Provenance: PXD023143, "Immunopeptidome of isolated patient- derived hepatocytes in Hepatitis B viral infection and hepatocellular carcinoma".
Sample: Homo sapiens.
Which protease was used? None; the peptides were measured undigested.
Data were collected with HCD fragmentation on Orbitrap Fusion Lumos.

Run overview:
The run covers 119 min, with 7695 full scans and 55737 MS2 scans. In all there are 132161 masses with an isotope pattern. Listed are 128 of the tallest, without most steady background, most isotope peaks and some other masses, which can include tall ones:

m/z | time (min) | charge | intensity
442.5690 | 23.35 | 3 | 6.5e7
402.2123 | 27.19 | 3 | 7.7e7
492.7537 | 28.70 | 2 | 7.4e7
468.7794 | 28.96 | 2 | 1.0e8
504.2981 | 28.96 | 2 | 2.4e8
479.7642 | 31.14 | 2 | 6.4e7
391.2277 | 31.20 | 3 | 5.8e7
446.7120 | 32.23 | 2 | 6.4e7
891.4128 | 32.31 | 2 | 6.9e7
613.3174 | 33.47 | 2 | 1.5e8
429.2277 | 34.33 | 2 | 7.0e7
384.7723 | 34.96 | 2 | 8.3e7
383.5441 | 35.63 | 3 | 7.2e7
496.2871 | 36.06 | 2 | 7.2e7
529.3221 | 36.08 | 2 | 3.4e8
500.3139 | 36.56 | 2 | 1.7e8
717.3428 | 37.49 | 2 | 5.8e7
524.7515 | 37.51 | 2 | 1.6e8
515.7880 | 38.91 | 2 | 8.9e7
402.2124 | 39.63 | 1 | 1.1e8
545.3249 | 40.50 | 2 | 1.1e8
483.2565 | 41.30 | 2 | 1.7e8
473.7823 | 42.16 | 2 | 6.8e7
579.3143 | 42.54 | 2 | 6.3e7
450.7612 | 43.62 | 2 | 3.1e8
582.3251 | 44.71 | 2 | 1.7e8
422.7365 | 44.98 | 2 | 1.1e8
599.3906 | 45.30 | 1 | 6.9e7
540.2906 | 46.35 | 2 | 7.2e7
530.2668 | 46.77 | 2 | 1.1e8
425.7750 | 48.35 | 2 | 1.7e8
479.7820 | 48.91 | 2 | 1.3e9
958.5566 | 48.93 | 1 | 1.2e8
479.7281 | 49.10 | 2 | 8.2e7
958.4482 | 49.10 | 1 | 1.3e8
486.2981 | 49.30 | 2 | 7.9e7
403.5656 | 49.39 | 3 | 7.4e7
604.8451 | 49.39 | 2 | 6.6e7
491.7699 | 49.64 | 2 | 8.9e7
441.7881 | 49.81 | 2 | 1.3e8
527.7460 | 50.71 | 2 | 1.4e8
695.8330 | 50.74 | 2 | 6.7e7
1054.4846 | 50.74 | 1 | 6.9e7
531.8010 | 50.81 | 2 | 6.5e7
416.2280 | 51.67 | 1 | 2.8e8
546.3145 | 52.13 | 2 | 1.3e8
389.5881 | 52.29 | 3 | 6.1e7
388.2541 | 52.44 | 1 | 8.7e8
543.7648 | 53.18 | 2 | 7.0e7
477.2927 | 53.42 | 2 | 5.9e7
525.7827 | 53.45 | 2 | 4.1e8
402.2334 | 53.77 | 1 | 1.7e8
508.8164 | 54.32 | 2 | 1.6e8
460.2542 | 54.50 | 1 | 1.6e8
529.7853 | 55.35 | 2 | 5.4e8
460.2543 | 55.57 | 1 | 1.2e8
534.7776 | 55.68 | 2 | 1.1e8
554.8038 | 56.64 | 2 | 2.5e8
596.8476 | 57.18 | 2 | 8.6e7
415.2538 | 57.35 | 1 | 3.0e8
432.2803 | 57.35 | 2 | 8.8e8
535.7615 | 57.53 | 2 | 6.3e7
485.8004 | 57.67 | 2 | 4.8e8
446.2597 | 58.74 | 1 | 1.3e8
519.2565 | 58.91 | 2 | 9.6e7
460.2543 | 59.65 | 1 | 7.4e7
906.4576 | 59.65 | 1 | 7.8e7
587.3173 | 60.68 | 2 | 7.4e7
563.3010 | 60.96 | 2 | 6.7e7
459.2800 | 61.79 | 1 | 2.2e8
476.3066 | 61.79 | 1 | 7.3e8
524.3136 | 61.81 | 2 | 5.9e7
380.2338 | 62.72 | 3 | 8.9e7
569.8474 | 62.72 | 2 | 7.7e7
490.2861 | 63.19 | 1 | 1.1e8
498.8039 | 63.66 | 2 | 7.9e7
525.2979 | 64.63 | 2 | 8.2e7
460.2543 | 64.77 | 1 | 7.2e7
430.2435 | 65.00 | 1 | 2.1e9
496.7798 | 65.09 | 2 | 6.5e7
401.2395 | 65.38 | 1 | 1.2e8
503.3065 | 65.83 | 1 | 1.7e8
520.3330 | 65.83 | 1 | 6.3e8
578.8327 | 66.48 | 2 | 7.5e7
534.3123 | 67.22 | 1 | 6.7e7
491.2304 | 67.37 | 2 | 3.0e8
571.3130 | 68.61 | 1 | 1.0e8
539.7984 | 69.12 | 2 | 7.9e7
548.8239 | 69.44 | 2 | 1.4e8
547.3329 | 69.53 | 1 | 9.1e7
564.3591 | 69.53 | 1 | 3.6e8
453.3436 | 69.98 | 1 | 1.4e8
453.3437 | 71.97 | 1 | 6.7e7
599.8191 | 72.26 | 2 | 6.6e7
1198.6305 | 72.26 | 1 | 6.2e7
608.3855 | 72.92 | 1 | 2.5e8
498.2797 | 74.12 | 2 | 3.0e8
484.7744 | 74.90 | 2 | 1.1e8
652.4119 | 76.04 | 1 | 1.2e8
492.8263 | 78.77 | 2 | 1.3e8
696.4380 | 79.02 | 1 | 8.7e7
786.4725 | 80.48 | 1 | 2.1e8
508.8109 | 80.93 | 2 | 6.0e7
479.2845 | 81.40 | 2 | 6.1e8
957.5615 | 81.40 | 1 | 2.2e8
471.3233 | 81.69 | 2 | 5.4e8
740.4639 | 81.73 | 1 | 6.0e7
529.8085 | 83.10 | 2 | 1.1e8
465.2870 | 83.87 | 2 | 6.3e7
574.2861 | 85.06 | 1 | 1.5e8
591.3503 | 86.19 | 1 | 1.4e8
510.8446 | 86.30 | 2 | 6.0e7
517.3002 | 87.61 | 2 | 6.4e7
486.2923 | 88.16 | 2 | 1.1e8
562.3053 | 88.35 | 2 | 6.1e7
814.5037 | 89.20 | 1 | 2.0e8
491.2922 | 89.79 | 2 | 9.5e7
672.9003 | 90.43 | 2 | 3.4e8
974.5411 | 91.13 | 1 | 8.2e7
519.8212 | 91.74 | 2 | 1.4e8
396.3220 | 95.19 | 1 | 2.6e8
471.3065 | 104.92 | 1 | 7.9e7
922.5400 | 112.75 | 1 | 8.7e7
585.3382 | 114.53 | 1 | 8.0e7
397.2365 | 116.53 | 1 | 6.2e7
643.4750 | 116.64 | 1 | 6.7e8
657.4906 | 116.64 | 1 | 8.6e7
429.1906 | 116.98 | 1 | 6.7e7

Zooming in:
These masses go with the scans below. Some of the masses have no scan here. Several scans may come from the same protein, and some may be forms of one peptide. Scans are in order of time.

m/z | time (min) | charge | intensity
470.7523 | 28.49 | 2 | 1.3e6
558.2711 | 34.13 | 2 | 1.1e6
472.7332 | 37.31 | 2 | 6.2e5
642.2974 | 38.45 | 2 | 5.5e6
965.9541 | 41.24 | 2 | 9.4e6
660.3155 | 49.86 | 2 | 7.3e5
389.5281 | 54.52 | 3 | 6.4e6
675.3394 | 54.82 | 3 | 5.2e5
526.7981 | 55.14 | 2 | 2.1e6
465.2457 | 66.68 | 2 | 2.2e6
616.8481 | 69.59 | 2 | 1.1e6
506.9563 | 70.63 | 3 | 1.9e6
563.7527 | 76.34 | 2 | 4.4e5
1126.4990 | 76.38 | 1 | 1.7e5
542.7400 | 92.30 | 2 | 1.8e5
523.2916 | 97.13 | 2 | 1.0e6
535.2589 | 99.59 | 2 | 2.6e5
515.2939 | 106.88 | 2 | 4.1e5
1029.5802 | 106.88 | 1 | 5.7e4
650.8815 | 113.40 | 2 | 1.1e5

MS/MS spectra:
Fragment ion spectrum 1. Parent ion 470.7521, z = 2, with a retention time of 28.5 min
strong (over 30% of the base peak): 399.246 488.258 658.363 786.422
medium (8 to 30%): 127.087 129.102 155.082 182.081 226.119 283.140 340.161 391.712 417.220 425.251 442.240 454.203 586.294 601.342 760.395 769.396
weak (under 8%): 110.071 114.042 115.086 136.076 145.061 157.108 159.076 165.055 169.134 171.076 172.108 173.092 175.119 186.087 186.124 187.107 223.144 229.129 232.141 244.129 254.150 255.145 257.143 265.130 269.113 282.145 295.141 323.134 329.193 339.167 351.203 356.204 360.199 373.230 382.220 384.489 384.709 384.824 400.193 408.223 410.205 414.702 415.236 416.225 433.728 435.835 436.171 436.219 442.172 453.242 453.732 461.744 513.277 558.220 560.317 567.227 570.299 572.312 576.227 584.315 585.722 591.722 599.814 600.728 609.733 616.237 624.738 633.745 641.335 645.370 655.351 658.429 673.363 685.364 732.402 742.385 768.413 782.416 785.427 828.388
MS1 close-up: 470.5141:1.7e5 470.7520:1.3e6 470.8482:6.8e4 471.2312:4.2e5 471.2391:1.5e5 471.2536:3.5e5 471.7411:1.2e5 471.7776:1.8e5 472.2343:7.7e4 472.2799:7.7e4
Labelled peaks: 232.141 y2 +RG | 360.199 y3 +Q | 417.220 y4 +G | 488.258 y5 +A | 601.342 y6 +I | 658.363 y7 +G | 786.422 y8 +Q | 442.240 y9²⁺ +P | 155.082 b2 +GP | 283.140 b3 +Q | 340.161 b4 +G | 453.242 b5 +I | 400.193 y4-NH3 | 584.315 y6-NH3 | 641.335 y7-NH3 | 769.396 y8-NH3 | 433.728 y9-NH3²⁺ | 265.130 b3-H2O | 323.134 b4-NH3 | 436.219 b5-NH3 | 127.087 a2 | 255.145 a3 | 425.251 a5 | 461.744 prec-H2O²⁺ | 186.087 QG internal | 226.119 PQ internal
Peptide matches:
1) GPQGIAGQRG [fairly high]
2) GPQGLAGQRG [very low]
Source protein: Collagen alpha-1(I) chain (COL1A1, P02452) (or a close relative)
Apparently also in the isolation window: ITRGGSTSY (2+, m/z 471.24): 182.081 y1 | 269.113 y2 | 572.312 b6 | 673.363 b7 | 760.395 b8 | 828.388 y8

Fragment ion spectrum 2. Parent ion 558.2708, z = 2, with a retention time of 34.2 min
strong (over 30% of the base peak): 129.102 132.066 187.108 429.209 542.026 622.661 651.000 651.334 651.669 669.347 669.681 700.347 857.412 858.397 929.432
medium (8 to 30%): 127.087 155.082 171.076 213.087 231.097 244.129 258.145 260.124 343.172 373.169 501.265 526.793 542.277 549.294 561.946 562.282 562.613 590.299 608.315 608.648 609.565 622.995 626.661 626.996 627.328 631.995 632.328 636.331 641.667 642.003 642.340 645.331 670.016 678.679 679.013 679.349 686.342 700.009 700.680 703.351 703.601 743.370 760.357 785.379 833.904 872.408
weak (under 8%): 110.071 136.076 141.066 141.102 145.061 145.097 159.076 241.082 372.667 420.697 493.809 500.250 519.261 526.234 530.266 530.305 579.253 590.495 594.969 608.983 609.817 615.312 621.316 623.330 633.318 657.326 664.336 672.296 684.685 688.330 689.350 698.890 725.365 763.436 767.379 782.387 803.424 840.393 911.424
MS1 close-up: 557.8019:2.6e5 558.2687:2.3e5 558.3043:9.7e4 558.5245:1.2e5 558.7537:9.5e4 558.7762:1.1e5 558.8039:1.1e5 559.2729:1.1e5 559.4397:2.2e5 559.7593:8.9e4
Labelled peaks: 187.108 y2 +PA | 244.129 y3 +G | 615.312 y7 | 743.370 y9 +GA | 858.397 y10 +D | 145.061 b2 +SG | 258.145 b3 +L | 373.169 b4 +D | 686.342 b8 | 872.408 b10 +DA | 929.432 b11 +G | 725.365 y9-H2O | 840.393 y10-H2O | 420.697 y10-H2O²⁺ | 911.424 b11-H2O
Peptide matches:
1) SGLDGAKGDAGPA [fairly high]
Source protein: Collagen alpha-1(I) chain (COL1A1, P02452)

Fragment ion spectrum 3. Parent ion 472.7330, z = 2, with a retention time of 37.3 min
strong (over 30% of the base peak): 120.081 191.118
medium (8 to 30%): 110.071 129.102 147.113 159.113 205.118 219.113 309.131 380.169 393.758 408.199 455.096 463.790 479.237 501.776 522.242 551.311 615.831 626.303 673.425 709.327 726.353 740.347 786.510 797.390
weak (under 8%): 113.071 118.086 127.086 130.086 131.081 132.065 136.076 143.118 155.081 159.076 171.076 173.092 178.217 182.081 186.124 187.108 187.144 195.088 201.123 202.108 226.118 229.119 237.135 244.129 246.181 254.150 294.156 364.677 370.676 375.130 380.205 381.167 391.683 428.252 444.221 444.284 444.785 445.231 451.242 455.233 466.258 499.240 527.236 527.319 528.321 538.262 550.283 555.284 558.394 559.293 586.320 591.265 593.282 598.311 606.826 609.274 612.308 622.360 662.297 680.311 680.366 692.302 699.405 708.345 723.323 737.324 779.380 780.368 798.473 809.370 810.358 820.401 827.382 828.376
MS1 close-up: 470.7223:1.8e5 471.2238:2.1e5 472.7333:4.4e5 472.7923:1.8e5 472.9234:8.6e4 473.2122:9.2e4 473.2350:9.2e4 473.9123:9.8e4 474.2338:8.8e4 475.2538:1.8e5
Labelled peaks: 118.086 y1 +V | 205.118 y2 +S | 555.284 y5 +HVN | 612.308 y6 +G | 726.353 y7 +N | 797.390 y8 +A | 219.113 b2 +FA | 527.236 b5 +NGH | 626.303 b6 +V | 740.347 b7 +N | 370.676 b7²⁺ | 827.382 b8 +S | 187.108 y2-H2O | 538.262 y5-NH3 | 708.345 y7-H2O | 709.327 y7-NH3 | 779.380 y8-H2O | 780.368 y8-NH3 | 609.274 b6-NH3 | 723.323 b7-NH3 | 809.370 b8-H2O | 810.358 b8-NH3 | 191.118 a2 | 499.240 a5 | 598.311 a6 | 195.088 GH internal | 237.135 HV internal | 294.156 GHV internal | 309.131 NGH internal | 380.169 ANGH internal | 408.199 NGHV internal | 110.071 imm H | 120.081 imm F
Peptide matches:
1) FANGHVNSV [high]
Source protein: Bromodomain adjacent to zinc finger domain protein 1A (BAZ1A, Q9NRL2)

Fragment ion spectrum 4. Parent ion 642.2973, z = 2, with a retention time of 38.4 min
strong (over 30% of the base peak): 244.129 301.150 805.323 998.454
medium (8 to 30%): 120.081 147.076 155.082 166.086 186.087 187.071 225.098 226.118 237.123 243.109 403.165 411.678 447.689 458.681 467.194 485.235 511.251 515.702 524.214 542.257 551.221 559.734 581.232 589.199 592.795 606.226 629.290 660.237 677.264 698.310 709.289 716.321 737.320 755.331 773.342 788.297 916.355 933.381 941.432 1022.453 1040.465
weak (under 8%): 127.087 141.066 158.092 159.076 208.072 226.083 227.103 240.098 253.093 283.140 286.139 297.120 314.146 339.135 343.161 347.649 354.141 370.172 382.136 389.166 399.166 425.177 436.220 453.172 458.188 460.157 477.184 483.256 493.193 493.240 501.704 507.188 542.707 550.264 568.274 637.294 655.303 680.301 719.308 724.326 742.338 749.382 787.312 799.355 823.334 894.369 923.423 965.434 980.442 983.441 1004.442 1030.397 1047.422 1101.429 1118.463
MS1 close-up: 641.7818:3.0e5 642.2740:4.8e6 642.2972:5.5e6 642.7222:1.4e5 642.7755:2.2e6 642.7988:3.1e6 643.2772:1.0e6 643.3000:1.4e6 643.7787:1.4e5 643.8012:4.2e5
Labelled peaks: 147.076 y2 +AG | 244.129 y3 +P | 301.150 y4 +G | 485.235 y6 +PS | 542.257 y7 +G | 629.290 y8 +S | 226.118 b3 +APG | 655.303 b7 | 742.338 b8 +S | 799.355 b9 +G | 983.441 b11 +PS | 1040.465 b12 +G | 283.140 y4-H2O | 370.172 y5-H2O | 637.294 b7-H2O | 724.326 b8-H2O | 965.434 b11-H2O | 1022.453 b12-H2O
Peptide matches:
1) APGDKGESGPSGPAG [high]
Source protein: Collagen alpha-1(I) chain (COL1A1, P02452)

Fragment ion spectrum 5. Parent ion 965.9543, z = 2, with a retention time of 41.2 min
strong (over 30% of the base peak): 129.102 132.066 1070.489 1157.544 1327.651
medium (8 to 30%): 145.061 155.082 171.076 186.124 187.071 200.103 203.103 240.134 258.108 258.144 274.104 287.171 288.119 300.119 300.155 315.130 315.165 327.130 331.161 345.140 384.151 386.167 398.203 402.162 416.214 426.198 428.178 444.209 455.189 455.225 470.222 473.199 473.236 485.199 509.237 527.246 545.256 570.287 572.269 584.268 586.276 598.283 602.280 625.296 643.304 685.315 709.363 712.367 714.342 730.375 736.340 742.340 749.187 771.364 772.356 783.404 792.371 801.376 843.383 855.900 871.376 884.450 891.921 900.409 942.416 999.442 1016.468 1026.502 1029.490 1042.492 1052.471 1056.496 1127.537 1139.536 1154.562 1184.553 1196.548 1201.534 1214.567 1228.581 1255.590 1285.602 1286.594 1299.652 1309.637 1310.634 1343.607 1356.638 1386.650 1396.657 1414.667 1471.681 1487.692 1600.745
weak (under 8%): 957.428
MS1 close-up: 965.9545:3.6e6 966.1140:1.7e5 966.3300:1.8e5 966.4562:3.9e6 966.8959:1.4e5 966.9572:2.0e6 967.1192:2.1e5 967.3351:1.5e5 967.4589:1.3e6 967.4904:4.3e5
Labelled peaks: none
Peptide matches: no peptide assigned

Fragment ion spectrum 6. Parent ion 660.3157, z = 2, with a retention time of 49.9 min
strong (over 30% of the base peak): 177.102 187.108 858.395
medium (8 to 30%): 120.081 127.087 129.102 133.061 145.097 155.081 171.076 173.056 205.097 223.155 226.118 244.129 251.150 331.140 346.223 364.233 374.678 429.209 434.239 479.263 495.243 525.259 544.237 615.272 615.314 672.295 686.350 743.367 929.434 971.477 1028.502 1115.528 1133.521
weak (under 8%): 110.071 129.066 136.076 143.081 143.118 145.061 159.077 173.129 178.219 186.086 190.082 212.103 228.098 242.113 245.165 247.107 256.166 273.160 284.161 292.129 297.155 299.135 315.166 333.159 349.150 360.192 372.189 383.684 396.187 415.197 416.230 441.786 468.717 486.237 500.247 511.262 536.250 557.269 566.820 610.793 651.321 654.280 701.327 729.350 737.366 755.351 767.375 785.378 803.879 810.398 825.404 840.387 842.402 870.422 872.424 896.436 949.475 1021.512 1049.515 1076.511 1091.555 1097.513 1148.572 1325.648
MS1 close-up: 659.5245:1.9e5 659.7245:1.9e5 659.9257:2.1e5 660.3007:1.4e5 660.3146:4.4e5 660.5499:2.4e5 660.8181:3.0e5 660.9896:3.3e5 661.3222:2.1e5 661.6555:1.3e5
Relative to scan 2, this peptide measures about 204.09 Da heavier. The peaks in common include scan 2's y2, y3, y7, y9 and y10. Shifted by that mass: scan 2's b2 to 349.150 (b4 here), b11 to 1133.521 (b13 here).
Labelled peaks: 187.108 y2 +PA | 244.129 y3 +G | 315.166 y4 +A | 615.314 y7 +KGD | 686.350 y8 +A | 743.367 y9 +G | 372.189 y9²⁺ | 858.395 y10 +D | 971.477 y11 +L | 1028.502 y12 +G | 1115.528 y13 +S | 205.097 b2 +GF | 292.129 b3 +S | 349.150 b4 +G | 1133.521 b13 | 226.118 y3-H2O | 297.155 y4-H2O | 840.387 y10-H2O | 1097.513 y13-H2O | 331.140 b4-H2O | 872.424 b10-H2O | 177.102 a2 | 127.087 GP-CO internal | 129.066 GA internal | 145.061 SG internal | 155.081 GP internal | 173.056 DG internal | 120.081 imm F
Peptide matches:
1) GFSGLDGAKGDAGPA [high]
Source protein: Collagen alpha-1(I) chain (COL1A1, P02452)

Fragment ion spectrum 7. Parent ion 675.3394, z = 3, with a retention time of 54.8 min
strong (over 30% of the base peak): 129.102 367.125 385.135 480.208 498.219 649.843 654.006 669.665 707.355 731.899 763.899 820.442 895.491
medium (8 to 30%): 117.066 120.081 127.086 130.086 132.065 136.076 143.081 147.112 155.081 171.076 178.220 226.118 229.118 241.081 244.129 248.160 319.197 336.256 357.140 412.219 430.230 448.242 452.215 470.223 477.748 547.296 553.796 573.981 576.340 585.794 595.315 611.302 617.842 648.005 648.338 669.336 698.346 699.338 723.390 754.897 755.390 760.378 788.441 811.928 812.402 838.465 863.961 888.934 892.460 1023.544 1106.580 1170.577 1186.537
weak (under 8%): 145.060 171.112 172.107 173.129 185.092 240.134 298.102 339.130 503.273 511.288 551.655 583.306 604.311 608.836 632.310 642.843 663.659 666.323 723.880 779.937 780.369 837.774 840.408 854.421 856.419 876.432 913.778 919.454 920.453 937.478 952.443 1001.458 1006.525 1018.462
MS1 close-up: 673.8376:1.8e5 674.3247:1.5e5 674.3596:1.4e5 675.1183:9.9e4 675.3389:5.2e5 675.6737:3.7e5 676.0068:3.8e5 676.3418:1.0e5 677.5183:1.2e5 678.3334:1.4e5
Labelled peaks: none
Peptide matches: not identified

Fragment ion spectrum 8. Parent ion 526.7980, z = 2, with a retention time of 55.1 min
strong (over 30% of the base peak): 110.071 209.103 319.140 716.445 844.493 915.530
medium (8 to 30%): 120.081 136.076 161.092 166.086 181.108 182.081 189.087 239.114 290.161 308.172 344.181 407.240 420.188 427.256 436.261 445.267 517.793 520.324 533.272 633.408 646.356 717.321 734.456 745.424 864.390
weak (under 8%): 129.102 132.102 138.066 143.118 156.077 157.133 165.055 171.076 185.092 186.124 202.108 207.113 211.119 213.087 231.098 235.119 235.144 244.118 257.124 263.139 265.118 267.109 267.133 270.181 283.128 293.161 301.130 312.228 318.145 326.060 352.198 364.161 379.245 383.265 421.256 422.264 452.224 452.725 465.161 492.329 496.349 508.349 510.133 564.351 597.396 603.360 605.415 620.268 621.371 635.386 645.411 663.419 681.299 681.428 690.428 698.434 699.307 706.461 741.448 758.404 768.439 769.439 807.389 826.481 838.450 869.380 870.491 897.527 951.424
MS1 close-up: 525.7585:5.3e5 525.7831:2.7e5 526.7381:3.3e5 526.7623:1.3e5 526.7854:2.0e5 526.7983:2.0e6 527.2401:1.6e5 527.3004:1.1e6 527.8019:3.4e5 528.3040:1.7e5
Labelled peaks: 182.081 y1 +Y | 319.140 y2 +H | 420.188 y3 +T | 533.272 y4 +L | 646.356 y5 +L | 745.424 y6 +V | 844.493 y7 +V | 915.530 y8 +A | 209.103 b2 +HA | 308.172 b3 +V | 407.240 b4 +V | 520.324 b5 +L | 633.408 b6 +L | 734.456 b7 +T | 436.261 b8²⁺ +H | 301.130 y2-H2O | 826.481 y7-H2O | 897.527 y8-H2O | 290.161 b3-H2O | 716.445 b7-H2O | 427.256 b8-H2O²⁺ | 181.108 a2 | 379.245 a4 | 492.329 a5 | 605.415 a6 | 706.461 a7 | 517.793 prec-H2O²⁺ | 211.119 TH-CO internal | 239.114 TH internal | 270.181 AVV internal | 312.228 VVL internal | 352.198 LTH internal | 383.265 AVVL internal | 110.071 imm H | 136.076 imm Y
Peptide matches:
1) HAVVLLTHY [high]
Source protein: Sestrin-1 (SESN1, Q9Y6P5)
Apparently also in the isolation window: TSFPHESTF (2+, m/z 526.74): 166.086 y1 | 189.087 b2 | 267.133 y2 | 620.268 y5 | 699.307 b6 | 717.321 y6 | 864.390 y7 | 951.424 y8

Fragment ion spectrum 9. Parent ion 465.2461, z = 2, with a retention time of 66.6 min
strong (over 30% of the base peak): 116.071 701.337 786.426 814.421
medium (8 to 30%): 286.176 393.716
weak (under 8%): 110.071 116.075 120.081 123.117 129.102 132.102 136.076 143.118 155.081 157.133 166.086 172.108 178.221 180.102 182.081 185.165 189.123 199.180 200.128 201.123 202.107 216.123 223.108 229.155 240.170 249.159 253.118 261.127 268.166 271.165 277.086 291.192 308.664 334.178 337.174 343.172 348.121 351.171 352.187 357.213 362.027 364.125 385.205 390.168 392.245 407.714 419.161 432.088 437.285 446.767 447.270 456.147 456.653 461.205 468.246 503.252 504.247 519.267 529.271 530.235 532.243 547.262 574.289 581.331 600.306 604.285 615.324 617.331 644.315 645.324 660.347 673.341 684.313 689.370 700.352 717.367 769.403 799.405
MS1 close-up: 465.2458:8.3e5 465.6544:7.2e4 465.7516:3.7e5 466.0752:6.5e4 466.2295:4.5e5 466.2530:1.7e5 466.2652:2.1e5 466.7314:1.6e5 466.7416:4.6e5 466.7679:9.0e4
Labelled peaks: 116.071 y1 +P | 229.155 y2 +L | 286.176 y3 +G | 343.172 b3 +GER | 547.262 b5 +GF | 644.315 b6 +P | 701.337 b7 +G | 351.171 b7²⁺ | 814.421 b8 +L | 407.714 b8²⁺ | 268.166 y3-H2O | 530.235 b5-NH3 | 684.313 b7-NH3 | 519.267 a5 | 673.341 a7 | 786.426 a8 | 155.081 PG internal | 120.081 imm F
Peptide matches:
1) GERGFPGLP [fairly high]
Source protein: Collagen alpha-1(I) chain (COL1A1, P02452) (or a close relative)

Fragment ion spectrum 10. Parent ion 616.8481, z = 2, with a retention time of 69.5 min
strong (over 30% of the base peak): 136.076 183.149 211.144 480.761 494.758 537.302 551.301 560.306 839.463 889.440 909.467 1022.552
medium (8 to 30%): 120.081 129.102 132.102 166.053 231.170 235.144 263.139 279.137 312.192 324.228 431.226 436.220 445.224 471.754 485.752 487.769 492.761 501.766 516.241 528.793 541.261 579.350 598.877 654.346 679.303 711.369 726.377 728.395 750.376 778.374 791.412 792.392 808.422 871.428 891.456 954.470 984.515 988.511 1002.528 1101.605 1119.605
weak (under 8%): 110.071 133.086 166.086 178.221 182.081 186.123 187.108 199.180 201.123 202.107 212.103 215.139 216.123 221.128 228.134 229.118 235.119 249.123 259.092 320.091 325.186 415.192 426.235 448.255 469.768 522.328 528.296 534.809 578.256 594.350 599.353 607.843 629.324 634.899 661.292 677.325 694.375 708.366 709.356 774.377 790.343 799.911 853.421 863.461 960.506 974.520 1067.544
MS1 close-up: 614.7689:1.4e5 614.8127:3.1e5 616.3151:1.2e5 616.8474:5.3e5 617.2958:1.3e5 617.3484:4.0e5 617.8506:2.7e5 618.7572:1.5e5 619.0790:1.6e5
Labelled peaks: 132.102 y1 +L | 231.170 y2 +V | 522.328 y4 +KY | 579.350 y5 +G | 694.375 y6 +D | 808.422 y7 +N | 909.467 y8 +T | 1022.552 y9 +L | 1119.605 y10 +P | 560.306 y10²⁺ | 211.144 b2 +IP | 324.228 b3 +L | 654.346 b6 +TND | 711.369 b7 +G | 839.463 b8 +K | 1002.528 b9 +Y | 501.766 b9²⁺ | 551.301 b10²⁺ +V | 891.456 y8-H2O | 984.515 b9-H2O | 492.761 b9-H2O²⁺ | 183.149 a2 | 607.843 prec-H2O²⁺ | 186.123 GK internal | 215.139 LT internal | 235.144 YV-CO internal | 263.139 YV internal | 312.192 PLT internal | 415.192 NDGK internal | 426.235 PLTN internal | 448.255 GKYV internal | 541.261 PLTND internal | 136.076 imm Y
Peptide matches:
1) IPLTNDGKYVL [high]
Source protein: DCC-interacting protein 13-beta (APPL2, Q8NEU8)

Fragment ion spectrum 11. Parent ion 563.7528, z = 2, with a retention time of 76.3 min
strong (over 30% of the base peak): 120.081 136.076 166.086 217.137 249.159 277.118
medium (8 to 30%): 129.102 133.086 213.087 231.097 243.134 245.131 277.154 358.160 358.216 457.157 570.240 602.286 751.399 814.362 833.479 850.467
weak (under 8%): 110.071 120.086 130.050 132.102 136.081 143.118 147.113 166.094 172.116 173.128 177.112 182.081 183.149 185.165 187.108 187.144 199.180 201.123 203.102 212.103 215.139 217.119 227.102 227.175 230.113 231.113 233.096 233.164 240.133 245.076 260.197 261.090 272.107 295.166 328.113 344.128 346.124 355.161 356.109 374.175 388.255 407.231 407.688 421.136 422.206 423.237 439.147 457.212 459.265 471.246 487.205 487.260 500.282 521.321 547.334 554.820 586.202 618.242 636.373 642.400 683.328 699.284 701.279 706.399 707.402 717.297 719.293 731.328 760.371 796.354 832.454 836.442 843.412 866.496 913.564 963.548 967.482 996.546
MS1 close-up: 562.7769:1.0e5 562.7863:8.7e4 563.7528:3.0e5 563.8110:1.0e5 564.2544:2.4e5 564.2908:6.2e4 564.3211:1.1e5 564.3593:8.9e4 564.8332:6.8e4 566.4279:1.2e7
Labelled peaks: 166.086 y1 +F | 245.131 b2 +MI | 358.216 b3 +I | 487.260 b4 +E | 602.286 b5 +D | 731.328 b6 +E | 277.118 y2-H2O | 814.362 b7-H2O | 217.137 a2 | 459.265 a4 | 328.113 DET-H2O internal | 346.124 DET internal | 358.160 IED internal | 471.246 IIED internal | 487.205 IEDE internal | 120.081 imm F
Peptide matches:
1) MIIEDETEF [high]
Source protein: Cap-specific mRNA (nucleoside-2'-O-)-methyltransferase 1 (CMTR1, Q8N1G2)

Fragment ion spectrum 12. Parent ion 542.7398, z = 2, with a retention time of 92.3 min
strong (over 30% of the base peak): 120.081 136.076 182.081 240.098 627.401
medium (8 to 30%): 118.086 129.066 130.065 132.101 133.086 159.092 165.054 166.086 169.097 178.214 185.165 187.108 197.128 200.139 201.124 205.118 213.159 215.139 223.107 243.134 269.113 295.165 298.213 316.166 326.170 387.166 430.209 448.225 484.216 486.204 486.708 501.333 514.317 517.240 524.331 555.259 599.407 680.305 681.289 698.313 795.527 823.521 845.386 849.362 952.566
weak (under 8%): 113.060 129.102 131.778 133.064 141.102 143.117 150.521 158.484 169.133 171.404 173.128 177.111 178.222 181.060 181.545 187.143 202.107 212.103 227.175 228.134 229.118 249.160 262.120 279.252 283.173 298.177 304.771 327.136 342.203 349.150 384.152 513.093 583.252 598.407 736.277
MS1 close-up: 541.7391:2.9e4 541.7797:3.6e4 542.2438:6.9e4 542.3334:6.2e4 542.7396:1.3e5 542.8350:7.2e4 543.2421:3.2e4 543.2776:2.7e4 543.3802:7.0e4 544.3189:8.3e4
Labelled peaks: 182.081 y1 +Y | 269.113 y2 +S | 698.313 y6 | 845.386 y7 +F | 240.098 b2 +(pyro)-QQ | 387.166 b3 +F | 484.216 b4 +P | 555.259 b5 +A | 583.252 y5-H2O | 680.305 y6-H2O | 681.289 y6-NH3 | 212.103 a2 | 316.166 FPA internal | 349.150 FNS internal | 430.209 PAFN internal | 517.240 PAFNS internal | 120.081 imm F | 136.076 imm Y
Peptide matches:
1) (pyro)-QQFPAFNSY [high]
Source protein: E3 ubiquitin-protein ligase RNF10 (RNF10, Q8N5U6)

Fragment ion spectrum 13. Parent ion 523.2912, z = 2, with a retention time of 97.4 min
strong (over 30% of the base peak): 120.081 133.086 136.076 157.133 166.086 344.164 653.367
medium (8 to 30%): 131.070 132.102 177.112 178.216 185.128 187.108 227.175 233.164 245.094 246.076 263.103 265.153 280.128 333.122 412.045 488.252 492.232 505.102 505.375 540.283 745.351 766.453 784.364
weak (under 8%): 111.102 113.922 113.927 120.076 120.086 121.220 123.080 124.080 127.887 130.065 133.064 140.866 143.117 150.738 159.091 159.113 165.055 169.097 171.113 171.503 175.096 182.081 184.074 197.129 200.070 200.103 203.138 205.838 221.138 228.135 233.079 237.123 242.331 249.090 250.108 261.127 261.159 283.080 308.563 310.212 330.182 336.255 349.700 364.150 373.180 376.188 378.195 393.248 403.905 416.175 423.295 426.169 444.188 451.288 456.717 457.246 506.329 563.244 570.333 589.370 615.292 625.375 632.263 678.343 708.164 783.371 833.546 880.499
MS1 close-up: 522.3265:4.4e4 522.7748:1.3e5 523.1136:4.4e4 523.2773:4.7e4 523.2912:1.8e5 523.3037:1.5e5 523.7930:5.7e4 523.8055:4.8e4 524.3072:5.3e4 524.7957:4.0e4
Labelled peaks: 166.086 y1 +F | 280.128 y2 +N | 245.094 b2 +M(ox)P | 344.164 b3 +V | 540.283 b5 +PV | 653.367 b6 +I | 766.453 b7 +L | 880.499 b8 +N | 263.103 y2-NH3 | 376.188 y3-NH3 | 589.370 b6-CH4SO | 625.375 a6 | 310.212 PVI internal | 393.248 PVPV internal | 423.295 PVIL internal | 120.081 imm F
Peptide matches:
1) M(ox)PVPVILNF [high]
Source protein: WD repeat-containing protein 91 (WDR91, A4D1P6)

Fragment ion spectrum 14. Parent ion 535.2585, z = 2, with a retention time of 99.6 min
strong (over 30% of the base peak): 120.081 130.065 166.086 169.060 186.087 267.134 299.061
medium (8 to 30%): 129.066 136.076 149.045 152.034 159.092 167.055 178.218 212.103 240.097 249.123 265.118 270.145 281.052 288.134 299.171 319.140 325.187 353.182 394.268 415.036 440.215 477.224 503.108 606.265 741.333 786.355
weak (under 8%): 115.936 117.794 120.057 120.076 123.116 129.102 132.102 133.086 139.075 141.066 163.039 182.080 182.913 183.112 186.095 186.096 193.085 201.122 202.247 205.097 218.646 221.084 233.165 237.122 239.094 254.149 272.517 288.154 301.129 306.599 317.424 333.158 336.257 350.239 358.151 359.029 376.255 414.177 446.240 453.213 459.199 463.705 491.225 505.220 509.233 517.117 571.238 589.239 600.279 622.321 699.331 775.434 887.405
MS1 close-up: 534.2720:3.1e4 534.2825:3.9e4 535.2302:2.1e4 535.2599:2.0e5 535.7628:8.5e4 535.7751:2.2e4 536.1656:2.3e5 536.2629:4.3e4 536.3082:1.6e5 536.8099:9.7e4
Labelled peaks: 166.086 y1 +F | 267.134 y2 +T | 453.213 y3 +W | 186.087 b2 +GQ | 299.171 b3 +I | 446.240 b4 +F | 249.123 y2-H2O | 606.265 y5-H2O | 169.060 b2-NH3 | 600.279 b6-NH3 | 786.355 b7-NH3 | 887.405 b8-NH3 | 319.140 FGN internal | 358.151 GNW internal | 459.199 GNWT internal | 505.220 FGNW internal | 120.081 imm F | 159.092 imm W
Peptide matches:
1) GQIFGNWTF [high]
Source protein: Phospholipid-transporting ATPase IH (ATP11A, P98196)

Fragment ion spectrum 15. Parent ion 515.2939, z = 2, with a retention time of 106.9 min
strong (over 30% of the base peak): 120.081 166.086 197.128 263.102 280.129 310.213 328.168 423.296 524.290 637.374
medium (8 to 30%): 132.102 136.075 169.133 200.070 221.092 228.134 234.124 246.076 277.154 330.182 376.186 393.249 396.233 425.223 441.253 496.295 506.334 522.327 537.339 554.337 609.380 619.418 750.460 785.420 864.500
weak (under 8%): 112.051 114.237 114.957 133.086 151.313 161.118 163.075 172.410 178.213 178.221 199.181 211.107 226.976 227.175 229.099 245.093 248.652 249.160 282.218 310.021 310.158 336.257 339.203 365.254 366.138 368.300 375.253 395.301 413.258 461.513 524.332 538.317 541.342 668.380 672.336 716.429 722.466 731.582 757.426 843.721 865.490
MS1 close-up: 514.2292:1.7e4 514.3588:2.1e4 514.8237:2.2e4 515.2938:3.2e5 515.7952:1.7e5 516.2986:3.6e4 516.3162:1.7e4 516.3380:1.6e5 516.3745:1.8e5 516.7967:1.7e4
Relative to scan 13, this peptide measures about 15.99 Da lighter. Recurring here: scan 13's y1 and y2. Moved by the same mass: that scan's b2 to 229.099, b3 to 328.168, b5 to 524.290, b6 to 637.374, b7 to 750.460.
Labelled peaks: 166.086 y1 +F | 280.129 y2 +N | 229.099 b2 +MP | 328.168 b3 +V | 425.223 b4 +P | 524.290 b5 +V | 637.374 b6 +I | 750.460 b7 +L | 864.500 b8 +N | 263.102 y2-NH3 | 376.186 y3-NH3 | 310.158 b3-H2O | 496.295 a5 | 609.380 a6 | 722.466 a7 | 169.133 PV-CO internal | 197.128 PV internal | 199.181 IL-CO internal | 227.175 IL internal | 228.134 LN internal | 310.213 PVI internal | 393.249 PVPV internal | 423.296 PVIL internal | 506.334 PVPVI internal | 537.339 PVILN internal | 619.418 PVPVIL internal | 120.081 imm F
Peptide matches:
1) MPVPVILNF [high]
Source protein: WD repeat-containing protein 91 (WDR91, A4D1P6)

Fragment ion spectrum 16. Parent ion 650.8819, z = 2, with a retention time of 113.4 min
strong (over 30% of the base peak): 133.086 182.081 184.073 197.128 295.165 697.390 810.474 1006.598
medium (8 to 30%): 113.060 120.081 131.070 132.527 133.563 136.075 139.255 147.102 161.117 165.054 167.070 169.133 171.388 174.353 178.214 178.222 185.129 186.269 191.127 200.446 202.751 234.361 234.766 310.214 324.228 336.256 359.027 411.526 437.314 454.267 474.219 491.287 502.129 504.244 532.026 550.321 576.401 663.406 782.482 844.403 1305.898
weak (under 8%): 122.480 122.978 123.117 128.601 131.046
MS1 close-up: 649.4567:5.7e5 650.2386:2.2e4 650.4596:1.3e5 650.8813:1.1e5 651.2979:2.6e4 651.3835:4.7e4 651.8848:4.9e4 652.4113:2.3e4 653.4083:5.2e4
Labelled peaks: 182.081 y1 +Y | 295.165 y2 +L | 491.287 y4 +PV | 697.390 b6 | 810.474 b7 +I | 1006.598 b9 +PV | 782.482 a7 | 310.214 IPV internal | 324.228 PLI internal | 437.314 PLII internal | 550.321 PEPLI internal | 663.406 PEPLII internal | 120.081 imm F | 136.075 imm Y
Peptide matches:
1) FPEPLIIPVLY [fairly high]
Source protein: Bromodomain adjacent to zinc finger domain protein 1A (BAZ1A, Q9NRL2)

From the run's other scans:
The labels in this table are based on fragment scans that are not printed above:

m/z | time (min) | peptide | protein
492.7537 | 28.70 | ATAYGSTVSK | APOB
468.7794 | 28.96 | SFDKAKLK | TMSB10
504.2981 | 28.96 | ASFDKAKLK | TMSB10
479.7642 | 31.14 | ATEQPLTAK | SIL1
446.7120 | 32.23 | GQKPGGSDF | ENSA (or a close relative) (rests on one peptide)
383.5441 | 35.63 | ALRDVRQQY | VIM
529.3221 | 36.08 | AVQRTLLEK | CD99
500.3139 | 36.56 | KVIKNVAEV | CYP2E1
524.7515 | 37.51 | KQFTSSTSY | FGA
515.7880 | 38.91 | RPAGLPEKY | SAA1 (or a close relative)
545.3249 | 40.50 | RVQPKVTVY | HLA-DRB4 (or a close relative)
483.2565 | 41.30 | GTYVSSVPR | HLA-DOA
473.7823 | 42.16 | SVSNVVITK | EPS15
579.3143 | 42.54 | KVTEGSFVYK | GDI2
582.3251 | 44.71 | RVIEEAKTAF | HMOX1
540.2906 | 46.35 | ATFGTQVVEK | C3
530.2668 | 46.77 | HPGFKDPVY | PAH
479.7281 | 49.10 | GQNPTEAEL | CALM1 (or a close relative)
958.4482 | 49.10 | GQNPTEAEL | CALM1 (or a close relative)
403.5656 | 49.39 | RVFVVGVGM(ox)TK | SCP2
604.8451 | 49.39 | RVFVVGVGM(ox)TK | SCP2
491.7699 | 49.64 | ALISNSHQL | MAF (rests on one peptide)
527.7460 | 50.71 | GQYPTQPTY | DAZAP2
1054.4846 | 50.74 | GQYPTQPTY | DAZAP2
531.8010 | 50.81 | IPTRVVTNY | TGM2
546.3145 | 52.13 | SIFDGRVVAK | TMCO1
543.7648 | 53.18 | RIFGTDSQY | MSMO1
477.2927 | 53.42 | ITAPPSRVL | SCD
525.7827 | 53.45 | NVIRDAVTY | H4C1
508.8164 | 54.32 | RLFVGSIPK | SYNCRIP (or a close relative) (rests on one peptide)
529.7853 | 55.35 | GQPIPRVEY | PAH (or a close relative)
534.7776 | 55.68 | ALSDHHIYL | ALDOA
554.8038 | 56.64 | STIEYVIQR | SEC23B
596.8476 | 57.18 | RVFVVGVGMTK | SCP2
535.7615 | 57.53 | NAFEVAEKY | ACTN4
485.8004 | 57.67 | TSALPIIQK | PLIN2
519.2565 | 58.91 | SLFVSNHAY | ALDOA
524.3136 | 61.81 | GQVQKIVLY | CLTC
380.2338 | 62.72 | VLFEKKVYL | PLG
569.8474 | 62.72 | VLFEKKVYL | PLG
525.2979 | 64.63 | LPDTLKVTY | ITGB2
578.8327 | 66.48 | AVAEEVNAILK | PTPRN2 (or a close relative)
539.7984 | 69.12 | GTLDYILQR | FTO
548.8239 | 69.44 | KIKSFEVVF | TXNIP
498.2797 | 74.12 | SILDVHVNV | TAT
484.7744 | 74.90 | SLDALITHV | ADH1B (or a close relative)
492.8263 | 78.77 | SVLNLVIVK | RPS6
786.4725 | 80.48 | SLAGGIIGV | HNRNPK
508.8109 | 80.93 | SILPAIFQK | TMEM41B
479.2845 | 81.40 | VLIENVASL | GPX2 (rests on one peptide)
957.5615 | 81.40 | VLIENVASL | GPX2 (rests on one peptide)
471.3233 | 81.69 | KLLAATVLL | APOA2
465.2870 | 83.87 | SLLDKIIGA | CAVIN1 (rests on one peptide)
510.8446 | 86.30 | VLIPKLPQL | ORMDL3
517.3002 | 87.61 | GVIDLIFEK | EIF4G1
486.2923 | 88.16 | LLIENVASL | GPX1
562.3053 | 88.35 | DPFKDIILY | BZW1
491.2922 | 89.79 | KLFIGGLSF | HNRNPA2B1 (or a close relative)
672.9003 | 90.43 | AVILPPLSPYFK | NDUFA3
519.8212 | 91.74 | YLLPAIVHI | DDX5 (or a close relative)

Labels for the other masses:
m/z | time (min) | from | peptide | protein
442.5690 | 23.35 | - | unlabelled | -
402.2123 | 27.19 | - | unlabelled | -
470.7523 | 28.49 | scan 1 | GPQGIAGQRG | COL1A1 (or a close relative)
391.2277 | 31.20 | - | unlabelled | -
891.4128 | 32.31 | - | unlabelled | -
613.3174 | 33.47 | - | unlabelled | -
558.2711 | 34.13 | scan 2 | SGLDGAKGDAGPA | COL1A1
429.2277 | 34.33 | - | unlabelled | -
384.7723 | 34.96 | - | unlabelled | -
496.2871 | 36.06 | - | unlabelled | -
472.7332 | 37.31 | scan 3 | FANGHVNSV | BAZ1A
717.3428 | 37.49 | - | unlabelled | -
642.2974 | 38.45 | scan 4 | APGDKGESGPSGPAG | COL1A1
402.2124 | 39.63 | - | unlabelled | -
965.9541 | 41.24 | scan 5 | unlabelled | -
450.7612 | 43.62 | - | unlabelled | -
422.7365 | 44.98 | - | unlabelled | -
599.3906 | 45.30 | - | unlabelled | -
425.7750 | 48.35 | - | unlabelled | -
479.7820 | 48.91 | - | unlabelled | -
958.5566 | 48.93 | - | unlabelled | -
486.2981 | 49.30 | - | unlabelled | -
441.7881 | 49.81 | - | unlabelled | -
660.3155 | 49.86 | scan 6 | GFSGLDGAKGDAGPA | COL1A1
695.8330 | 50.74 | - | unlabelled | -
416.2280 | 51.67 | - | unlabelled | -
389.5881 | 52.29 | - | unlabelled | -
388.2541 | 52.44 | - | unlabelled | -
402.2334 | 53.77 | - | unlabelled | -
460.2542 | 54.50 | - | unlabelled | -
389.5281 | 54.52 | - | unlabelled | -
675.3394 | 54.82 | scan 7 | unlabelled | -
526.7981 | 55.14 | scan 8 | HAVVLLTHY | SESN1
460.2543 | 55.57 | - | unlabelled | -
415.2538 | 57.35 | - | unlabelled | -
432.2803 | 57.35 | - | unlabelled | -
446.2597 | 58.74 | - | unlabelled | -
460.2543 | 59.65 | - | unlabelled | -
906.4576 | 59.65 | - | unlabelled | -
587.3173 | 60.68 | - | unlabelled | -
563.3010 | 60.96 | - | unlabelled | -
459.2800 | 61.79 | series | likely a PEG-type polymer or detergent, one of a series 44.026 Da apart in neutral mass | -
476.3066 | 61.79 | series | likely a PEG-type polymer or detergent, one of a series 44.026 Da apart in neutral mass | -
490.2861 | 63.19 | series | likely a PEG-type polymer or detergent, one of a series 44.026 Da apart in neutral mass | -
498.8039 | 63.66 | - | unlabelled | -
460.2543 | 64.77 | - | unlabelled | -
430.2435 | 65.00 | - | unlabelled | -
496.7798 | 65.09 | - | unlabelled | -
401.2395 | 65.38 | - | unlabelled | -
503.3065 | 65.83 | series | likely a PEG-type polymer or detergent, one of a series 44.026 Da apart in neutral mass | -
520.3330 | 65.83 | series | likely a PEG-type polymer or detergent, one of a series 44.026 Da apart in neutral mass | -
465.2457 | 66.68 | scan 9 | GERGFPGLP | COL1A1 (or a close relative)
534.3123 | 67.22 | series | likely a PEG-type polymer or detergent, one of a series 44.026 Da apart in neutral mass | -
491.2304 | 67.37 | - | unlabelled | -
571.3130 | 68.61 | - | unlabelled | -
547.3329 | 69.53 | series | likely a PEG-type polymer or detergent, one of a series 44.026 Da apart in neutral mass | -
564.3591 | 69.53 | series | likely a PEG-type polymer or detergent, one of a series 44.026 Da apart in neutral mass | -
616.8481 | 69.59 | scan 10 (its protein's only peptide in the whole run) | IPLTNDGKYVL | APPL2 (rests on one peptide)
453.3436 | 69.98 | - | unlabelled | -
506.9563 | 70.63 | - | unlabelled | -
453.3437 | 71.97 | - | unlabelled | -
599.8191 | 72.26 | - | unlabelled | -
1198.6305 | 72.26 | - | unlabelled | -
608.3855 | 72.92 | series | likely a PEG-type polymer or detergent, one of a series 44.026 Da apart in neutral mass | -
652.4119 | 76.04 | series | likely a PEG-type polymer or detergent, one of a series 44.026 Da apart in neutral mass | -
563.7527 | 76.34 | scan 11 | MIIEDETEF | CMTR1
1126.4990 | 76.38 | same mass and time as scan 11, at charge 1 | MIIEDETEF | CMTR1
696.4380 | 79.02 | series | likely a PEG-type polymer or detergent, one of a series 44.026 Da apart in neutral mass | -
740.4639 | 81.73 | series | likely a PEG-type polymer or detergent, one of a series 44.026 Da apart in neutral mass | -
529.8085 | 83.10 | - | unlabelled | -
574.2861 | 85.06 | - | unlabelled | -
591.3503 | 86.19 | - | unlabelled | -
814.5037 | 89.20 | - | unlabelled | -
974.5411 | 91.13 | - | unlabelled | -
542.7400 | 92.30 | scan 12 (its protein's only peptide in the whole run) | (pyro)-QQFPAFNSY | RNF10 (rests on one peptide)
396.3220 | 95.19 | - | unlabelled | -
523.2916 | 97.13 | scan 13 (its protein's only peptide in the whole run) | M(ox)PVPVILNF | WDR91 (rests on one peptide)
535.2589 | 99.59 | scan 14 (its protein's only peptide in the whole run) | GQIFGNWTF | ATP11A (rests on one peptide)
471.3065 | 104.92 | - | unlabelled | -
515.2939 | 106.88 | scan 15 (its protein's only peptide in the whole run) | MPVPVILNF | WDR91 (rests on one peptide)
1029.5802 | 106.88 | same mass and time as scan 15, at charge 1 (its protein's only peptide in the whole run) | MPVPVILNF | WDR91 (rests on one peptide)
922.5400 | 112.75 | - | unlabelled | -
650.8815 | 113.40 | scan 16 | FPEPLIIPVLY | BAZ1A
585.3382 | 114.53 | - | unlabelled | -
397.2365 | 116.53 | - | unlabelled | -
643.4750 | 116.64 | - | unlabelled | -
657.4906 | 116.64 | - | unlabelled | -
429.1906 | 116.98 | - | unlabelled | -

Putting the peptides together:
- Scans 1, 2, 4, 6 and 9: 5 peptides of Collagen alpha-1(I) chain (COL1A1, P02452). These scans cover residues 269-283, 777-791, 950-959 and 968-976 of its 1464 residues. 2 of the peptides could also come from a close relative.
- Scans 3 and 16: 2 peptides of Bromodomain adjacent to zinc finger domain protein 1A (BAZ1A, Q9NRL2). These scans cover residues 81-91 and 148-156 of its 1556 residues.